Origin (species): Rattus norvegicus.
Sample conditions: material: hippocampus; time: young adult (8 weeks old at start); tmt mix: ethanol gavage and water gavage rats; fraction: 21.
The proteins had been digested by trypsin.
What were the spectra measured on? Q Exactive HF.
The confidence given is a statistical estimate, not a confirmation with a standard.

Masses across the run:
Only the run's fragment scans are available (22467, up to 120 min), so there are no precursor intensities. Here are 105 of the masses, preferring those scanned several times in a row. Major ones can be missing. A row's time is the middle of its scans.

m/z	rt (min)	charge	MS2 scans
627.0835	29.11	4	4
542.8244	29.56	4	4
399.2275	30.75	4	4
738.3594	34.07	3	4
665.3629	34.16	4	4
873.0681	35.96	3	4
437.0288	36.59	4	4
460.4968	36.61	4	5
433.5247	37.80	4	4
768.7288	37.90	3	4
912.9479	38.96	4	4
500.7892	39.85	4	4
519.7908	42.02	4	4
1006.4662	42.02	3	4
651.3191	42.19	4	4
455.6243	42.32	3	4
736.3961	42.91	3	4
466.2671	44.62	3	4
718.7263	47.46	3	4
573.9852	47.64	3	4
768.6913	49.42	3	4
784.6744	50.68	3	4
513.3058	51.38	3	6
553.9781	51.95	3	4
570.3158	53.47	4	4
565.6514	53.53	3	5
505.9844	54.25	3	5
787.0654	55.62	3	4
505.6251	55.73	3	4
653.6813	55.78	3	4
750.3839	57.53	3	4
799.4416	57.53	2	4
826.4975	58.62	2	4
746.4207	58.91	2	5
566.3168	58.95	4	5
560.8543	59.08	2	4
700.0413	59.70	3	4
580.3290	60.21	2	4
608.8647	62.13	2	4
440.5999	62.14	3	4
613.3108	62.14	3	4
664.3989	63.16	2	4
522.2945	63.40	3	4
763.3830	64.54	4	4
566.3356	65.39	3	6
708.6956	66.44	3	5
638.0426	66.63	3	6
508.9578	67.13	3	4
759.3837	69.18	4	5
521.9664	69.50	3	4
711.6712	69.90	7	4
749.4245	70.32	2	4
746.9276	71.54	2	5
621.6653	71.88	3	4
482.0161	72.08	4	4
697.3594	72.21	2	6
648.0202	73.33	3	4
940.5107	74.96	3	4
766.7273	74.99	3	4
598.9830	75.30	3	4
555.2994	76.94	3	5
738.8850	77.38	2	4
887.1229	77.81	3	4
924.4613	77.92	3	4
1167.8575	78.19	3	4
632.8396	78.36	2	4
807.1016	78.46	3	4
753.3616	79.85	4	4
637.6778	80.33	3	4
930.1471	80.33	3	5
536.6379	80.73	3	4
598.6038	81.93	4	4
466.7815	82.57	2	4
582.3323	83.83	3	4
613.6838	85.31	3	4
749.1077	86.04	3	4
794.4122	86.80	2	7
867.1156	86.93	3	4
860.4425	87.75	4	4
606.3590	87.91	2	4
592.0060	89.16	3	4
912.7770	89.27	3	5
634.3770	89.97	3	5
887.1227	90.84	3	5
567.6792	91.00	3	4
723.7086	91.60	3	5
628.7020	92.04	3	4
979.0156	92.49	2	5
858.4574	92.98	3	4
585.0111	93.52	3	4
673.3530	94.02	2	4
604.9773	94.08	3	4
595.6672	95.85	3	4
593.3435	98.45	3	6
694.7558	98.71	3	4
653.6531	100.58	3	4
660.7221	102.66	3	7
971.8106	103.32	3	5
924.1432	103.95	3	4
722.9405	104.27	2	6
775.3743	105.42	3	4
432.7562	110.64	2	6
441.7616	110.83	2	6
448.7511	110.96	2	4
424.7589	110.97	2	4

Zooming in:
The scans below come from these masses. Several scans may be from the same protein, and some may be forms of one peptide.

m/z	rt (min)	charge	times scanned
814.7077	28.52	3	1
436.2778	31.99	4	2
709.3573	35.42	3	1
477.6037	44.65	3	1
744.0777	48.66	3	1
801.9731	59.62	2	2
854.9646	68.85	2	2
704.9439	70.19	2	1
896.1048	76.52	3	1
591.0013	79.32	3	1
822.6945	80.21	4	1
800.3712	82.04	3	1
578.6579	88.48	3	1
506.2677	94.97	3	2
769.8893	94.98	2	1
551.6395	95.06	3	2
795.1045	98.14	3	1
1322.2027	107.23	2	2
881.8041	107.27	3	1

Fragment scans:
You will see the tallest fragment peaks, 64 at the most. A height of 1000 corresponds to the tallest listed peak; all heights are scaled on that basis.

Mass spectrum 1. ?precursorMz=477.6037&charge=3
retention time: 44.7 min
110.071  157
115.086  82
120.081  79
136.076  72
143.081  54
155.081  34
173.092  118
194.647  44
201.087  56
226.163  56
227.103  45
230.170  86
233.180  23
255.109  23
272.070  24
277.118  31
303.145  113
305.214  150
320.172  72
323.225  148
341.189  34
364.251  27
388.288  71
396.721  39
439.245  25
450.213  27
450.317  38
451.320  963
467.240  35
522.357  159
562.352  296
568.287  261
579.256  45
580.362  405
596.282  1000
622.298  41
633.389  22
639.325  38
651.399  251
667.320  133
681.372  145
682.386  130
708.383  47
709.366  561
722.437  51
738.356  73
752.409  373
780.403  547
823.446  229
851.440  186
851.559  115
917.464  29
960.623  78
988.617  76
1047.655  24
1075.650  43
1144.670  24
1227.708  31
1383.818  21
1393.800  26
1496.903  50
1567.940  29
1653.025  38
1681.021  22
Best match: YRFEIAAEK[+304.2071]
P(correct): 99%
From: Phytanoyl-CoA hydroxylase-interacting protein-like (Phyhipl, Q6AYN4)
Peak labels: 451.32 y1, 226.16 y1++, 580.36 y2, 651.40 y3, 722.44 y4, 320.17 b2, 467.24 b3, 596.28 b4, 709.37 b5, 780.40 b6, 851.44 b7, 562.35 y2-H2O, 633.39 y3-H2O, 303.15 b2-NH3, 450.21 b3-NH3, 579.26 b4-NH3, 439.25 a3, 568.29 a4, 681.37 a5, 752.41 a6, 823.45 a7, 115.09 internal AA-CO, 143.08 internal AA, 173.09 internal AE-CO, 201.09 internal AE, 277.12 internal FE, 120.08 F immonium, 136.08 Y immonium, 305.21 tag ion

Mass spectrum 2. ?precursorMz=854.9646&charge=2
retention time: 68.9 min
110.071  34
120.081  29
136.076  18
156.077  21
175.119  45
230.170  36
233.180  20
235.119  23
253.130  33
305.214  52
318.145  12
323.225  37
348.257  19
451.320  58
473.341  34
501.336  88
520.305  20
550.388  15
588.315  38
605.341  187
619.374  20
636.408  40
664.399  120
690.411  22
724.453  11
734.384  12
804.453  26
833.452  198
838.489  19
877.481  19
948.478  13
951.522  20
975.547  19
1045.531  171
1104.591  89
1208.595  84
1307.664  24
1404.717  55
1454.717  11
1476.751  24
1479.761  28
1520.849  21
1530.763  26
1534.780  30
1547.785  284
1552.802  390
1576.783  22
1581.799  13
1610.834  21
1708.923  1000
Best match: [+304.2071]-PVYPDVEPGYLR
P(correct): 99%
From: Aromatic-L-amino-acid decarboxylase (Ddc, P14173)
Peak labels: 175.12 y1, 605.34 y5, 734.38 y6, 833.45 y7, 948.48 y8, 1045.53 y9, 1208.60 y10, 1307.66 y11, 501.34 b2, 664.40 b3, 975.55 b6, 1104.59 b7, 588.32 y5-NH3, 473.34 a2, 636.41 a3, 1708.92 precursor, 318.15 internal PGY, 136.08 Y immonium, 305.21 tag ion

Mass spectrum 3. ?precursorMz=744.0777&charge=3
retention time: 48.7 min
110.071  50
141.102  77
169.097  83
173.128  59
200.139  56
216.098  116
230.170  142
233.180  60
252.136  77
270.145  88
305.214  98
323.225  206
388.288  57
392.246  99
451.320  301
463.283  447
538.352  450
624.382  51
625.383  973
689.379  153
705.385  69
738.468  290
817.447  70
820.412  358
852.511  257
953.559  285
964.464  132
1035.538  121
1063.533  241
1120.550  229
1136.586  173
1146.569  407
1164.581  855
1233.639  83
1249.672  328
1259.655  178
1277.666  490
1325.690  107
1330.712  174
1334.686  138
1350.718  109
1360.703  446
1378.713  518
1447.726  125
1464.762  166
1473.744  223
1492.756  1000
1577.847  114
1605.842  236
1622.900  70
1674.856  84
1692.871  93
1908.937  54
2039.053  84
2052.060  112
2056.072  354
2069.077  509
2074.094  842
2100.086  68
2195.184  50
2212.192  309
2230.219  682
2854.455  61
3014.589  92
Best match: [+304.2071]-ERDDGSVTITNLSSK[+304.2071]
P(correct): 99%
From: Kelch repeat and BTB (POZ) domain containing 3 (Predicted), isoform CRA_a (Kbtbd3, A6KQJ4)
Peak labels: 451.32 y1, 538.35 y2, 625.38 y3, 738.47 y4, 852.51 y5, 953.56 y6, 705.39 b3, 820.41 b4, 964.46 b6, 1063.53 b7, 1164.58 b8, 1277.67 b9, 1378.71 b10, 1492.76 b11, 1605.84 b12, 1692.87 b13, 1146.57 b8-H2O, 1259.66 b9-H2O, 1360.70 b10-H2O, 1674.86 b13-H2O, 1035.54 a7, 1136.59 a8, 1249.67 a9, 1350.72 a10, 1464.76 a11, 1577.85 a12, 2230.22 precursor, 216.10 internal TN, 305.21 tag ion

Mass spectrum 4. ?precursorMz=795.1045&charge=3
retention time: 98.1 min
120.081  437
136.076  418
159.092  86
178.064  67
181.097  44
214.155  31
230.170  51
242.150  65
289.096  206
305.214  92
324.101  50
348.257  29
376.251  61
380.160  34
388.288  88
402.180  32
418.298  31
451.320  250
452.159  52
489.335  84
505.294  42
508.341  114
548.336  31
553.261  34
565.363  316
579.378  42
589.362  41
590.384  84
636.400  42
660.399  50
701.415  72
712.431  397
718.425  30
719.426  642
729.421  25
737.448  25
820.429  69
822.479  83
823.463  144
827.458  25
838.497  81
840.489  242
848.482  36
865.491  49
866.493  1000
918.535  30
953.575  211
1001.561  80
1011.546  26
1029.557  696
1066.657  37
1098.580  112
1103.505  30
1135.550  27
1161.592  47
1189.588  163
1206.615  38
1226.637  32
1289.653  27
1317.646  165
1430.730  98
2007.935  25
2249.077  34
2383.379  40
Best match: [+304.2071]-ALTEFYC[+57.0215]QIIQFNK[+304.2071]
P(correct): 99%
From: Kelch repeat and BTB (POZ) domain containing 3 (Predicted), isoform CRA_a (Kbtbd3, A6KQJ4)
Peak labels: 451.32 y1, 565.36 y2, 712.43 y3, 840.49 y4, 953.58 y5, 1066.66 y6, 376.25 b1, 489.34 b2, 590.38 b3, 719.43 b4, 866.49 b5, 1029.56 b6, 1189.59 b7, 1317.65 b8, 1430.73 b9, 548.34 y2-NH3, 822.48 y4-H2O, 823.46 y4-NH3, 701.42 b4-H2O, 848.48 b5-H2O, 1011.55 b6-H2O, 348.26 a1, 838.50 a5, 1001.56 a6, 1161.59 a7, 1289.65 a8, 214.16 internal QI-CO, 242.15 internal QI, 289.10 internal C[+57.0215]Q, 324.10 internal YC[+57.0215], 402.18 internal C[+57.0215]QI, 452.16 internal YC[+57.0215]Q, 120.08 F immonium, 136.08 Y immonium, 305.21 tag ion

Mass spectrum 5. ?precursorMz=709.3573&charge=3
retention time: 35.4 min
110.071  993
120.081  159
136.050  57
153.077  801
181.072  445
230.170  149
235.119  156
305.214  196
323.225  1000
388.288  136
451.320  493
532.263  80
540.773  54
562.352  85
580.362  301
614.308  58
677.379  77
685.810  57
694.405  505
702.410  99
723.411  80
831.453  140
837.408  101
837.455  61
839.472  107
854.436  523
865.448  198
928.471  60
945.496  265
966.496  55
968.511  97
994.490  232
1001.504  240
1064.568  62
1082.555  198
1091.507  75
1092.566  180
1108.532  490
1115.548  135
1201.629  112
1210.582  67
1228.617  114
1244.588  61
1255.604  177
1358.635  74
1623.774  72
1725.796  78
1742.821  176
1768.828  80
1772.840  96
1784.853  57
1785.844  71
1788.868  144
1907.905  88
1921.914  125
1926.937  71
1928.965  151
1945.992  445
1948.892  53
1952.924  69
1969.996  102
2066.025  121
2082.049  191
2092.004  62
Best match: no peptide assigned

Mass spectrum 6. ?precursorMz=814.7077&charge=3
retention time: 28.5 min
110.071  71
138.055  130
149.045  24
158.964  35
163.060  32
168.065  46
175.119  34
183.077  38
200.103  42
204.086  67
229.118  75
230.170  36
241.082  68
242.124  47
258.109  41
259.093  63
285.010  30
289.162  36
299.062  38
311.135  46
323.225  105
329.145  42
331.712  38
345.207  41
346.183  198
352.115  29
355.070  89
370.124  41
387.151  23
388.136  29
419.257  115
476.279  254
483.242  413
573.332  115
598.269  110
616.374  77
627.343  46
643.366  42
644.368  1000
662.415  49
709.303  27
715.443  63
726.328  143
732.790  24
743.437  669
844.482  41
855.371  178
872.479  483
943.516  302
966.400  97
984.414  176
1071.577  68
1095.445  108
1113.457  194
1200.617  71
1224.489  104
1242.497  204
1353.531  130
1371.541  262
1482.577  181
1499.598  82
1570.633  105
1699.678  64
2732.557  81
Best match: [+304.2071]-NGPAVEAQEEEEEQDHGGGR
P(correct): 99%
From: Serine/threonine-protein kinase TAO1 (Taok1, O88664)
Peak labels: 175.12 y1, 289.16 y3, 346.18 y4, 483.24 y5, 242.12 y5++, 598.27 y6, 726.33 y7, 855.37 y8, 984.41 y9, 1113.46 y10, 1242.50 y11, 1371.54 y12, 1499.60 y13, 1570.63 y14, 1699.68 y15, 419.26 b1, 476.28 b2, 573.33 b3, 644.37 b4, 743.44 b5, 872.48 b6, 943.52 b7, 1071.58 b8, 1200.62 b9, 709.30 y7-NH3, 966.40 y9-H2O, 1095.45 y10-H2O, 1224.49 y11-H2O, 1353.53 y12-H2O, 1482.58 y13-NH3, 627.34 b4-NH3, 616.37 a4, 715.44 a5, 844.48 a6, 200.10 internal AQ, 229.12 internal VE, 241.08 internal EE-H2O, 258.11 internal QE, 259.09 internal EE, 311.14 internal EAQ-H2O, 329.15 internal EAQ, 370.12 internal EEE-H2O, 387.15 internal QEE, 388.14 internal EEE, 110.07 H immonium

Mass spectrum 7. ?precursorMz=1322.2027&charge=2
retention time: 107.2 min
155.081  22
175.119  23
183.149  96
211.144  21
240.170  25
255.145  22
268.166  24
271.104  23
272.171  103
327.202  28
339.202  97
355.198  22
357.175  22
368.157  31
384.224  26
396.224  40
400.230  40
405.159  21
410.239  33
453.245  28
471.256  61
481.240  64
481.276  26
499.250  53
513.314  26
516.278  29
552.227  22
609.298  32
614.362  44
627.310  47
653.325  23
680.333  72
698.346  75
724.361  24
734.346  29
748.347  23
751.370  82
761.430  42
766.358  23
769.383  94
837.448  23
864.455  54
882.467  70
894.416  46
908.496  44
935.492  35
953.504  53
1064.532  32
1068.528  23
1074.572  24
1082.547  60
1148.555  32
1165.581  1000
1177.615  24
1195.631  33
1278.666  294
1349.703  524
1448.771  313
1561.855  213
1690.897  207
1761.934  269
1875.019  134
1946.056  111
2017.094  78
Best match: SGSGPIQAALAELVALPC[+57.0215]FFTLQPR
P(correct): 99%
From: Neurocan core protein (Ncan, P55067)
Peak labels: 175.12 y1, 272.17 y2, 400.23 y3, 513.31 y4, 614.36 y5, 761.43 y6, 908.50 y7, 1068.53 y8, 1165.58 y9, 1278.67 y10, 1349.70 y11, 1448.77 y12, 1561.86 y13, 1690.90 y14, 1761.93 y15, 1875.02 y16, 1946.06 y17, 2017.09 y18, 499.25 b6, 627.31 b7, 698.35 b8, 769.38 b9, 882.47 b10, 953.50 b11, 1082.55 b12, 1195.63 b13, 255.15 y2-NH3, 1148.56 y9-NH3, 271.10 b4-H2O, 368.16 b5-H2O, 481.24 b6-H2O, 609.30 b7-H2O, 680.33 b8-H2O, 751.37 b9-H2O, 864.46 b10-H2O, 935.49 b11-H2O, 1064.53 b12-H2O, 1177.62 b13-H2O, 471.26 a6, 155.08 internal GP, 183.15 internal PI-CO, 211.14 internal PI, 268.17 internal GPI, 327.20 internal AALA, 339.20 internal PIQ, 355.20 internal SGPI, 384.22 internal IQAA, 396.22 internal GPIQ, 405.16 internal PC[+57.0215]F, 410.24 internal PIQA, 481.28 internal PIQAA, 552.23 internal PC[+57.0215]FF, 766.36 internal PC[+57.0215]FFTL

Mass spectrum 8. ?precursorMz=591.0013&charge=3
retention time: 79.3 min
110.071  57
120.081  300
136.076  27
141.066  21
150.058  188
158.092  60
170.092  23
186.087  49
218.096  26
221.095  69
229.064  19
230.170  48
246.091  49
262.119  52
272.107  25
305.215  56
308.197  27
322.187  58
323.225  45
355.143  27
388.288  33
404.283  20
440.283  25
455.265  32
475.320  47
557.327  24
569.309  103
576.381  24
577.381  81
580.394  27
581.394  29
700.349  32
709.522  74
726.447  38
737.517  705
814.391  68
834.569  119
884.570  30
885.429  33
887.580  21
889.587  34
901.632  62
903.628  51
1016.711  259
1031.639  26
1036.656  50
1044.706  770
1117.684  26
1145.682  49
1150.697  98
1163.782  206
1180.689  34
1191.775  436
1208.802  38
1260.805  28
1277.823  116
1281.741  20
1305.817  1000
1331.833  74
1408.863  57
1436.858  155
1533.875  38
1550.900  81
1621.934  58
Best match: [+304.2071]-K[+304.2071]PPLFNMNAM
P(correct): 99%
From: Serine/threonine-protein kinase TAO1 (Taok1, O88664) (or a close relative)
Peak labels: 150.06 y1, 221.10 y2, 737.52 b1, 834.57 b2, 1044.71 b4, 1191.78 b5, 1305.82 b6, 1436.86 b7, 1550.90 b8, 1621.93 b9, 1533.88 b8-NH3, 709.52 a1, 903.63 a3, 1016.71 a4, 1163.78 a5, 1277.82 a6, 1408.86 a7, 158.09 internal NA-CO, 186.09 internal NA, 218.10 internal NM-CO, 246.09 internal NM, 262.12 internal FN, 308.20 internal PPL, 455.27 internal PPLF, 569.31 internal PPLFN, 700.35 internal PPLFNM, 120.08 F immonium, 305.22 tag ion

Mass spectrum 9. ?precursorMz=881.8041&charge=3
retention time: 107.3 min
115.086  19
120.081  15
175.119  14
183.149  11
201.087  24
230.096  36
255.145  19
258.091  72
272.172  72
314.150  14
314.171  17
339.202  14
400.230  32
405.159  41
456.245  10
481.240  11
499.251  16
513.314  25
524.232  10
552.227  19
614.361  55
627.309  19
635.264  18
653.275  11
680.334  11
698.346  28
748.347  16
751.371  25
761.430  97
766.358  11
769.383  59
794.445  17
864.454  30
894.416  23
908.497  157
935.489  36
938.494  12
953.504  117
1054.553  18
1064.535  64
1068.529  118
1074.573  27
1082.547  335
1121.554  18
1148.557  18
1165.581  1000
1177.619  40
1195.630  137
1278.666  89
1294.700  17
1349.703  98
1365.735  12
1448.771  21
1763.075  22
The same neutral mass as scan 7, at another charge and at about the same time. Shared peaks include scan 7's y5, y6, y7, y8, y9, y10, y11 and y12.
Best match: SGSGPIQAALAELVALPC[+57.0215]FFTLQPR
P(correct): 99%
From: Neurocan core protein (Ncan, P55067)
Peak labels: 175.12 y1, 272.17 y2, 400.23 y3, 513.31 y4, 614.36 y5, 761.43 y6, 908.50 y7, 1068.53 y8, 1165.58 y9, 1278.67 y10, 1349.70 y11, 1448.77 y12, 499.25 b6, 627.31 b7, 698.35 b8, 769.38 b9, 953.50 b11, 1082.55 b12, 1195.63 b13, 1294.70 b14, 1365.74 b15, 255.15 y2-NH3, 1148.56 y9-NH3, 481.24 b6-H2O, 680.33 b8-H2O, 751.37 b9-H2O, 864.45 b10-H2O, 935.49 b11-H2O, 1064.54 b12-H2O, 1177.62 b13-H2O, 1054.55 a12, 201.09 internal AE, 230.10 internal PC[+57.0215]-CO, 258.09 internal PC[+57.0215], 314.17 internal LAE, 339.20 internal PIQ, 405.16 internal PC[+57.0215]F, 552.23 internal PC[+57.0215]FF, 653.28 internal PC[+57.0215]FFT, 766.36 internal PC[+57.0215]FFTL, 120.08 F immonium

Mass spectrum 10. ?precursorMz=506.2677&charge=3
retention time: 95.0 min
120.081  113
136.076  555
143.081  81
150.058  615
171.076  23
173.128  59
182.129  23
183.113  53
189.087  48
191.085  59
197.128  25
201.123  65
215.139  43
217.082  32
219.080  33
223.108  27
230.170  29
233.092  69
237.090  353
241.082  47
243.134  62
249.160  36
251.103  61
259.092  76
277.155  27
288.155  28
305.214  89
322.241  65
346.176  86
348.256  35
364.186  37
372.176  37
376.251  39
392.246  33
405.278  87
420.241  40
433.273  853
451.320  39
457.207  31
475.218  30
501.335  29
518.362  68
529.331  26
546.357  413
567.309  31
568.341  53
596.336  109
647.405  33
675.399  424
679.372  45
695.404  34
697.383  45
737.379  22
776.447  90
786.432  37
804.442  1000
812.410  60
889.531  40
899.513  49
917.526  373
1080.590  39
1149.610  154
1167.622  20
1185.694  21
Best match: [+304.2071]-QIEELYSISM
P(correct): 99%
From: Long-chain-fatty-acid--CoA ligase 6 (Acsl6, P33124)
Peak labels: 150.06 y1, 237.09 y2, 433.27 b1, 546.36 b2, 675.40 b3, 804.44 b4, 917.53 b5, 1080.59 b6, 1167.62 b7, 219.08 y2-H2O, 529.33 b2-NH3, 786.43 b4-H2O, 899.51 b5-H2O, 1149.61 b7-H2O, 405.28 a1, 518.36 a2, 647.41 a3, 776.45 a4, 889.53 a5, 173.13 internal SI-CO, 183.11 internal SI-H2O, 201.12 internal SI, 215.14 internal IE-CO, 223.11 internal YS-CO, 233.09 internal YS-H2O, 241.08 internal EE-H2O, 243.13 internal IE, 249.16 internal LY-CO, 251.10 internal YS, 259.09 internal EE, 277.16 internal LY, 288.16 internal SIS, 346.18 internal LYS-H2O, 364.19 internal LYS, 372.18 internal IEE, 136.08 Y immonium, 305.21 tag ion

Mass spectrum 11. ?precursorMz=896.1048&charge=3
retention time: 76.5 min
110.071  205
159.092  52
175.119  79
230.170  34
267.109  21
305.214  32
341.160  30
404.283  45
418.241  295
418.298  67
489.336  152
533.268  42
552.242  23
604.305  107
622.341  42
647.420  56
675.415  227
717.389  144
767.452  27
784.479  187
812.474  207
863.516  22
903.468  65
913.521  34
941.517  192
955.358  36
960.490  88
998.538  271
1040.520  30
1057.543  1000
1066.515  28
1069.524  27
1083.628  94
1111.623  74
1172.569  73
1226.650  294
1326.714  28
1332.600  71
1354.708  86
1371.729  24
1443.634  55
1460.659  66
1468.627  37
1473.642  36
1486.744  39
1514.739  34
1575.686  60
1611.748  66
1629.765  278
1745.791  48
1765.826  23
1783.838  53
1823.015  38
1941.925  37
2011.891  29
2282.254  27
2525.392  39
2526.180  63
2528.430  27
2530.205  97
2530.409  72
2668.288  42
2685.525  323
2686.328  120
Best match: [+304.2071]-LAWHEGLDQC[+57.0215]DPGWLADGSVR
P(correct): 99%
From: Neurocan core protein (Ncan, P55067)
Peak labels: 175.12 y1, 418.24 y4, 533.27 y5, 604.31 y6, 717.39 y7, 903.47 y8, 960.49 y9, 1057.54 y10, 1172.57 y11, 1332.60 y12, 1460.66 y13, 1575.69 y14, 1745.79 y16, 2011.89 y18, 418.30 b1, 489.34 b2, 675.42 b3, 812.47 b4, 941.52 b5, 998.54 b6, 1111.62 b7, 1226.65 b8, 1354.71 b9, 1514.74 b10, 1629.77 b11, 1783.84 b13, 1040.52 y10-NH3, 1443.63 y13-NH3, 1611.75 b11-H2O, 1765.83 b13-H2O, 647.42 a3, 784.48 a4, 913.52 a5, 1083.63 a7, 1326.71 a9, 1486.74 a10, 267.11 internal HE, 341.16 internal PGW, 110.07 H immonium, 159.09 W immonium, 305.21 tag ion

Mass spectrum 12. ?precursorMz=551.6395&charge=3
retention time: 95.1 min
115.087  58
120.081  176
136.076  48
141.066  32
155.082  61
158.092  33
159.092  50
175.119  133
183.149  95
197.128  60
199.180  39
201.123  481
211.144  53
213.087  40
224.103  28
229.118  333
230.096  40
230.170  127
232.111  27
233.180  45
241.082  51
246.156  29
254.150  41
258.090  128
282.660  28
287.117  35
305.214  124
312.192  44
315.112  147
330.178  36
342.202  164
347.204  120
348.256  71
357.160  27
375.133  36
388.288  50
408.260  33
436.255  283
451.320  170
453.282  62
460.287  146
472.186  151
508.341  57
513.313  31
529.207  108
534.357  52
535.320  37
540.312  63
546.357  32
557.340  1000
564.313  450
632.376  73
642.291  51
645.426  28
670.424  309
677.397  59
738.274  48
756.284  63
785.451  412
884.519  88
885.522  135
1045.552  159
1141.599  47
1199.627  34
Best match: DLLLGPC[+57.0215]VDLPLTAR
P(correct): 99%
From: Rho guanine nucleotide exchange factor 2 (Arhgef2, Q5FVC2)
Peak labels: 175.12 y1, 246.16 y2, 347.20 y3, 460.29 y4, 557.34 y5, 670.42 y6, 785.45 y7, 884.52 y8, 1141.60 y10, 229.12 b2, 342.20 b3, 158.09 y1-NH3, 330.18 y3-NH3, 540.31 y5-NH3, 201.12 a2, 155.08 internal GP, 183.15 internal LP-CO, 211.14 internal LP, 230.10 internal PC[+57.0215]-CO, 258.09 internal PC[+57.0215], 312.19 internal PLT, 315.11 internal GPC[+57.0215], 357.16 internal PC[+57.0215]V, 375.13 internal C[+57.0215]VD, 472.19 internal PC[+57.0215]VD

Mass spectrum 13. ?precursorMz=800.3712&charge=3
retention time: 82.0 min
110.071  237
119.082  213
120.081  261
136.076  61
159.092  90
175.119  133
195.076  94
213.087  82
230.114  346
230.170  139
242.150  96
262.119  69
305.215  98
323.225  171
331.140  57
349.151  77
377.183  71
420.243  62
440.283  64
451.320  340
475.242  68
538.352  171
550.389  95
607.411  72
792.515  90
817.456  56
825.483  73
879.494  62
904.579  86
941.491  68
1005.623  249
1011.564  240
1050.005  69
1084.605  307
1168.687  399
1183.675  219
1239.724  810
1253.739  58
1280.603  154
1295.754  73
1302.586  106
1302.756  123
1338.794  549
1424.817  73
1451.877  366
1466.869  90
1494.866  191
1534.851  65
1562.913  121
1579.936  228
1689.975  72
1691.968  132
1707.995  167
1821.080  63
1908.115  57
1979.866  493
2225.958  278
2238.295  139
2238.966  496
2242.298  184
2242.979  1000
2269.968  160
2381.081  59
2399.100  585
Best match: not identified

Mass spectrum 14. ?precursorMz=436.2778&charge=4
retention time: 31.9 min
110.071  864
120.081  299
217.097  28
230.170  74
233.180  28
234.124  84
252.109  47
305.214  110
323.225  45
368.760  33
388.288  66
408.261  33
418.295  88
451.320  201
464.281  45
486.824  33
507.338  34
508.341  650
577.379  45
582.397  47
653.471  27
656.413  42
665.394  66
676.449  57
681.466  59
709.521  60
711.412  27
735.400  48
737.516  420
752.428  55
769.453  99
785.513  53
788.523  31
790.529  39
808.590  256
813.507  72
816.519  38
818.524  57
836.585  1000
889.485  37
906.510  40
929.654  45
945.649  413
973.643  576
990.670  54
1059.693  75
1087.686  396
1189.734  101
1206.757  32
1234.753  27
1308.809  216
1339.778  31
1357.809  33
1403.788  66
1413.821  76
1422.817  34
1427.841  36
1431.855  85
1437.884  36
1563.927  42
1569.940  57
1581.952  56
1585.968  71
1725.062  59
Best match: [+304.2071]-K[+304.2071]VHNFGK[+304.2071]
P(correct): 99%
From: Pleckstrin homology domain containing A5 (Plekha5, E9PTG5)
Peak labels: 451.32 y1, 508.34 y2, 769.45 y4, 906.51 y5, 737.52 b1, 836.59 b2, 973.64 b3, 1087.69 b4, 1234.75 b5, 752.43 y4-NH3, 889.49 y5-NH3, 709.52 a1, 808.59 a2, 945.65 a3, 1059.69 a4, 1206.76 a5, 252.11 internal HN, 110.07 H immonium, 120.08 F immonium, 305.21 tag ion

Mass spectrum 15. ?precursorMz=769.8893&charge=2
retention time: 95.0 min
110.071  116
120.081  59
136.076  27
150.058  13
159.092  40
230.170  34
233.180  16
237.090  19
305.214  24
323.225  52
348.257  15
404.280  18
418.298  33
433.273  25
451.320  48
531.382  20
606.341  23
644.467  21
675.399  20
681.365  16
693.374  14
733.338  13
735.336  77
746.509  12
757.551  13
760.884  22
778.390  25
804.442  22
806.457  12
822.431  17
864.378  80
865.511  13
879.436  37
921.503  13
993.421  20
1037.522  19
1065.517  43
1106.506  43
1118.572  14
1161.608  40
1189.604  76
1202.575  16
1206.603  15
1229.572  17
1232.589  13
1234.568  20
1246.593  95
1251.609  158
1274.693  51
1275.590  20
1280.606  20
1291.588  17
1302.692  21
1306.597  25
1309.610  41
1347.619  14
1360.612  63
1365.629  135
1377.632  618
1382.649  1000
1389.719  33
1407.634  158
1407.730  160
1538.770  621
Best match: unknown

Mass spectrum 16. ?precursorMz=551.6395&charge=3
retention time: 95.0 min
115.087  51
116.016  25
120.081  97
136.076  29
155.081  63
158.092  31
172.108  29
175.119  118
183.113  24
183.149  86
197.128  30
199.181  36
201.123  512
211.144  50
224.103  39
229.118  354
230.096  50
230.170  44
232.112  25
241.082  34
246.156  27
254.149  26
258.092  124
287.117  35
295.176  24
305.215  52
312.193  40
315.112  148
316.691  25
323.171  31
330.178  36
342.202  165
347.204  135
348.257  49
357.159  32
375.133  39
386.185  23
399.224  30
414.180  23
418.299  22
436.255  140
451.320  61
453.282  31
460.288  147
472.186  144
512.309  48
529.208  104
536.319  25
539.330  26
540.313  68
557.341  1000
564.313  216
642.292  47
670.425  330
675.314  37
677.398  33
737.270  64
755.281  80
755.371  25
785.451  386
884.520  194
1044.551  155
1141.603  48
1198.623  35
The same precursor as scan 12 and at about the same time. Recurring here: that scan's y2, y3, y4, y5, y6, y7, y8 and y10.
Best match: DLLLGPC[+57.0215]VDLPLTAR
P(correct): 99%
From: Rho guanine nucleotide exchange factor 2 (Arhgef2, Q5FVC2)
Peak labels: 175.12 y1, 246.16 y2, 347.20 y3, 460.29 y4, 557.34 y5, 670.43 y6, 785.45 y7, 884.52 y8, 1044.55 y9, 1141.60 y10, 1198.62 y11, 229.12 b2, 342.20 b3, 512.31 b5, 158.09 y1-NH3, 330.18 y3-NH3, 539.33 y5-H2O, 540.31 y5-NH3, 201.12 a2, 155.08 internal GP, 183.15 internal LP-CO, 211.14 internal LP, 230.10 internal PC[+57.0215]-CO, 258.09 internal PC[+57.0215], 312.19 internal PLT, 315.11 internal GPC[+57.0215], 357.16 internal PC[+57.0215]V, 375.13 internal C[+57.0215]VD, 414.18 internal GPC[+57.0215]V, 472.19 internal PC[+57.0215]VD

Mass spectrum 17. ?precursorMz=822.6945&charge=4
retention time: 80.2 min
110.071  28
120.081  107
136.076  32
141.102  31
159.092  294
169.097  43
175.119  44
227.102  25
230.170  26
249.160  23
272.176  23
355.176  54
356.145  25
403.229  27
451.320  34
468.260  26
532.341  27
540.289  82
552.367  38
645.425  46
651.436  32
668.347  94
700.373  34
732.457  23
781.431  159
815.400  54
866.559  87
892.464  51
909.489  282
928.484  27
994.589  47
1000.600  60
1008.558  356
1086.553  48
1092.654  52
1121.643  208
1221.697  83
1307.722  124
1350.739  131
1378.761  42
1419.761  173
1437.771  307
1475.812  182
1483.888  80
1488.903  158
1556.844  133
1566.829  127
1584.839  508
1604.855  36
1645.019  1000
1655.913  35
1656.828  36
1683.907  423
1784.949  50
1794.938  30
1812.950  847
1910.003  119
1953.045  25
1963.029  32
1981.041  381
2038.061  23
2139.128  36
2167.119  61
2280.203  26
Best match: [+304.2071]-EK[+304.2071]PEEESFVEPAWLVQLQHVER
P(correct): 99%
From: Protein transport protein sec16 (Sec16a, A0A8I5ZTA3)
Peak labels: 175.12 y1, 403.23 y3, 540.29 y4, 668.35 y5, 781.43 y6, 909.49 y7, 1008.56 y8, 1121.64 y9, 1307.72 y10, 1378.76 y11, 1475.81 y12, 1604.86 y13, 866.56 b2, 1092.65 b4, 1221.70 b5, 1350.74 b6, 1437.77 b7, 1584.84 b8, 1683.91 b9, 1812.95 b10, 1910.00 b11, 1981.04 b12, 2167.12 b13, 2280.20 b14, 892.46 y7-NH3, 1419.76 b7-H2O, 1566.83 b8-H2O, 1794.94 b10-H2O, 1963.03 b12-H2O, 1556.84 a8, 1655.91 a9, 1784.95 a10, 1953.05 a12, 2139.13 a13, 141.10 internal PA-CO, 169.10 internal PA, 227.10 internal PE, 355.18 internal PAW, 356.15 internal PEE, 468.26 internal PAWL, 110.07 H immonium, 120.08 F immonium, 159.09 W immonium

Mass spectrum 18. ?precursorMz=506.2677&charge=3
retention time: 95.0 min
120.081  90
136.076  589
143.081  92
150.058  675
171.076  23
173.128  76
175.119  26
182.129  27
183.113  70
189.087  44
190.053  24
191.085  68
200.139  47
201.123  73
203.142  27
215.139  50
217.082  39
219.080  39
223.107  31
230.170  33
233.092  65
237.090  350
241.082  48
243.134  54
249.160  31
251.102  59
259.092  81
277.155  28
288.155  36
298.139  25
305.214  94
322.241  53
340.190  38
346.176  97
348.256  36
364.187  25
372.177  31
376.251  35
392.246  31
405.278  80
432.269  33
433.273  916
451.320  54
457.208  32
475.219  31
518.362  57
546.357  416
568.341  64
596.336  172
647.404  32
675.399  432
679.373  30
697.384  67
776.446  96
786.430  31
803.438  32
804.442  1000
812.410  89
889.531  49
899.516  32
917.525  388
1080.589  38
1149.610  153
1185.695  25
The same precursor as scan 10 and at about the same time. Shared peaks include that scan's b1, b2, b3, b4, b5, b6, y1 and y2.
Best match: [+304.2071]-QIEELYSISM
P(correct): 99%
From: Long-chain-fatty-acid--CoA ligase 6 (Acsl6, P33124)
Peak labels: 150.06 y1, 237.09 y2, 433.27 b1, 546.36 b2, 675.40 b3, 804.44 b4, 917.53 b5, 1080.59 b6, 219.08 y2-H2O, 786.43 b4-H2O, 899.52 b5-H2O, 1149.61 b7-H2O, 405.28 a1, 518.36 a2, 647.40 a3, 776.45 a4, 889.53 a5, 173.13 internal SI-CO, 183.11 internal SI-H2O, 201.12 internal SI, 215.14 internal IE-CO, 223.11 internal YS-CO, 233.09 internal YS-H2O, 241.08 internal EE-H2O, 243.13 internal IE, 249.16 internal LY-CO, 251.10 internal YS, 259.09 internal EE, 277.16 internal LY, 288.16 internal SIS, 346.18 internal LYS-H2O, 364.19 internal LYS, 372.18 internal IEE, 136.08 Y immonium, 305.21 tag ion

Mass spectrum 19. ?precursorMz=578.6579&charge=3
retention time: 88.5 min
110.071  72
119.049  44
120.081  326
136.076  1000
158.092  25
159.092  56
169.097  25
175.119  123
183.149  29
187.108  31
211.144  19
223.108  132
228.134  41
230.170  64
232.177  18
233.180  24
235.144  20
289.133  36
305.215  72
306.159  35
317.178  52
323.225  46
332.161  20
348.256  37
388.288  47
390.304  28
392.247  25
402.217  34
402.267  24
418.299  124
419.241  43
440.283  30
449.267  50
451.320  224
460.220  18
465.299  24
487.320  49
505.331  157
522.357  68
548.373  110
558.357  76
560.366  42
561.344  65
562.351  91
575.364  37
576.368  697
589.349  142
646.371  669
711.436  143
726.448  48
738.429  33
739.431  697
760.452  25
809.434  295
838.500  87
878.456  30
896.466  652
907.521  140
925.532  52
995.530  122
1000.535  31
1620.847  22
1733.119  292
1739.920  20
Best match: [+304.2071]-LSAYVSYGGLLMR
P(correct): 99%
From: DNA-directed RNA polymerases I, II, and III subunit RPABC3 (Polr2h, A6JS83)
Peak labels: 175.12 y1, 306.16 y2, 419.24 y3, 589.35 y5, 646.37 y6, 809.43 y7, 896.47 y8, 995.53 y9, 418.30 b1, 505.33 b2, 576.37 b3, 739.43 b4, 838.50 b5, 925.53 b6, 158.09 y1-NH3, 289.13 y2-NH3, 402.22 y3-NH3, 878.46 y8-H2O, 487.32 b2-H2O, 558.36 b3-H2O, 907.52 b6-H2O, 390.30 a1, 548.37 a3, 711.44 a4, 169.10 internal VS-H2O, 187.11 internal VS, 228.13 internal GGL, 136.08 Y immonium, 305.22 tag ion

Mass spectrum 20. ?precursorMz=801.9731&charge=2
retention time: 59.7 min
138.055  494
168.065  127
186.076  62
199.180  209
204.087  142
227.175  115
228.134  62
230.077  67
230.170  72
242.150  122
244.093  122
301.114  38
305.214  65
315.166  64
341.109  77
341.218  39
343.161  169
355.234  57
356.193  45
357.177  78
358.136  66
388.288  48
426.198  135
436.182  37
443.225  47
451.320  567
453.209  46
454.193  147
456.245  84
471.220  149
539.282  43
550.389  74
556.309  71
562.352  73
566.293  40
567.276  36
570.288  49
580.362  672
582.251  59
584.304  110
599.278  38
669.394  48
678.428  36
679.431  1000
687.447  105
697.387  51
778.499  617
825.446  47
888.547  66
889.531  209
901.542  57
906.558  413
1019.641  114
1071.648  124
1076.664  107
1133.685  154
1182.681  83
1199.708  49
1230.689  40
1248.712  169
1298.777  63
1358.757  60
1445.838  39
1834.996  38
Best match: ILQDGGLQVVEK[+304.2071]
P(correct): 99%
From: D-3-phosphoglycerate dehydrogenase (Phgdh, O08651)
Peak labels: 451.32 y1, 580.36 y2, 679.43 y3, 778.50 y4, 906.56 y5, 1019.64 y6, 1076.66 y7, 1133.69 y8, 1248.71 y9, 227.18 b2, 355.23 b3, 584.30 b6, 697.39 b7, 825.45 b8, 562.35 y2-H2O, 888.55 y5-H2O, 889.53 y5-NH3, 1358.76 y10-H2O, 566.29 b6-H2O, 567.28 b6-NH3, 199.18 a2, 556.31 a6, 669.39 a7, 228.13 internal QV, 230.08 internal DGG, 242.15 internal LQ, 244.09 internal QD, 301.11 internal QDG, 341.22 internal LQV, 343.16 internal DGGL, 356.19 internal GGLQ, 357.18 internal LQD, 358.14 internal QDGG, 456.25 internal QVVE, 305.21 tag ion

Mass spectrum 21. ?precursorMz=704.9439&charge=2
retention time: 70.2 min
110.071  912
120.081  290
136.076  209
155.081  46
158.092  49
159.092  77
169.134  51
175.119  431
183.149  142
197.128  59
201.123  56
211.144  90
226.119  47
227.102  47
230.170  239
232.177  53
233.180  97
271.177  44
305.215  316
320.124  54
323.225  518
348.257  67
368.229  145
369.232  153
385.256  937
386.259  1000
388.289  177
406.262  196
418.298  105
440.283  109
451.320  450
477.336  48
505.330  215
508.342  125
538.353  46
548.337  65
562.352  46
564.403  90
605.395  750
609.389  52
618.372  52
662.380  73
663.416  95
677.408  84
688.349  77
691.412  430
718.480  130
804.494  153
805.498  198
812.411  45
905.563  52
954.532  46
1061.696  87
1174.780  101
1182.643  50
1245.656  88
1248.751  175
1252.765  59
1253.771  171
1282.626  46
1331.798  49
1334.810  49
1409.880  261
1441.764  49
Best match: [+304.2071]-TVWLPGK[+304.2071]
P(correct): 99%
From: Protein transport protein sec16 (Sec16a, A0A8I5ZTA3)
Peak labels: 451.32 y1, 508.34 y2, 605.40 y3, 718.48 y4, 406.26 b1, 505.33 b2, 691.41 b3, 804.49 b4, 477.34 a2, 663.42 a3, 159.09 W immonium, 305.22 tag ion

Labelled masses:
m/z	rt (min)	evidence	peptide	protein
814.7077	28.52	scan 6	[+304.2071]-NGPAVEAQEEEEEQDHGGGR	Taok1
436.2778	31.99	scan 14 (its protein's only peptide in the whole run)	[+304.2071]-K[+304.2071]VHNFGK[+304.2071]	Plekha5 (rests on one peptide)
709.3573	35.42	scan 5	unknown	-
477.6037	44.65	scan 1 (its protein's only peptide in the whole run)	YRFEIAAEK[+304.2071]	Phyhipl (rests on one peptide)
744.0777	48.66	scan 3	[+304.2071]-ERDDGSVTITNLSSK[+304.2071]	Kbtbd3
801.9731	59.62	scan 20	ILQDGGLQVVEK[+304.2071]	Phgdh
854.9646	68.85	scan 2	[+304.2071]-PVYPDVEPGYLR	Ddc
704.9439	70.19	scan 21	[+304.2071]-TVWLPGK[+304.2071]	Sec16a
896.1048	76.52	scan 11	[+304.2071]-LAWHEGLDQC[+57.0215]DPGWLADGSVR	Ncan
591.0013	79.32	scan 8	[+304.2071]-K[+304.2071]PPLFNMNAM	Taok1 (or a close relative)
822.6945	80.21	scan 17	[+304.2071]-EK[+304.2071]PEEESFVEPAWLVQLQHVER	Sec16a
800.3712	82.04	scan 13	unknown	-
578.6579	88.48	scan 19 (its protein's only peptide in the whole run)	[+304.2071]-LSAYVSYGGLLMR	Polr2h (rests on one peptide)
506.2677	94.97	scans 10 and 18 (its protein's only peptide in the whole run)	[+304.2071]-QIEELYSISM	Acsl6 (rests on one peptide)
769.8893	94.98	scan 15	unknown	-
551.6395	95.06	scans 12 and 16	DLLLGPC[+57.0215]VDLPLTAR	Arhgef2
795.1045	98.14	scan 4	[+304.2071]-ALTEFYC[+57.0215]QIIQFNK[+304.2071]	Kbtbd3
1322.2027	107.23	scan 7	SGSGPIQAALAELVALPC[+57.0215]FFTLQPR	Ncan
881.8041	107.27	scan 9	SGSGPIQAALAELVALPC[+57.0215]FFTLQPR	Ncan

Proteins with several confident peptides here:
- Scans 3 and 4: 2 peptides of Kelch repeat and BTB (POZ) domain containing 3 (Predicted), isoform CRA_a (Kbtbd3, A6KQJ4). These scans cover residues 83-97 and 584-597 of its 607 residues.
- Scans 6 and 8: 2 peptides of Serine/threonine-protein kinase TAO1 (Taok1, O88664). These scans cover residues 222-231 and 322-341 of its 1001 residues. 1 of the peptides could also come from a close relative.
- Scans 7, 9 and 11: 2 peptides of Neurocan core protein (Ncan, P55067). These scans cover residues 41-65 and 294-314 of its 1257 residues.
- Scans 17 and 21: 2 peptides of Protein transport protein sec16 (Sec16a, A0A8I5ZTA3). These scans cover residues 1569-1575 and 1867-1888 of its 2366 residues.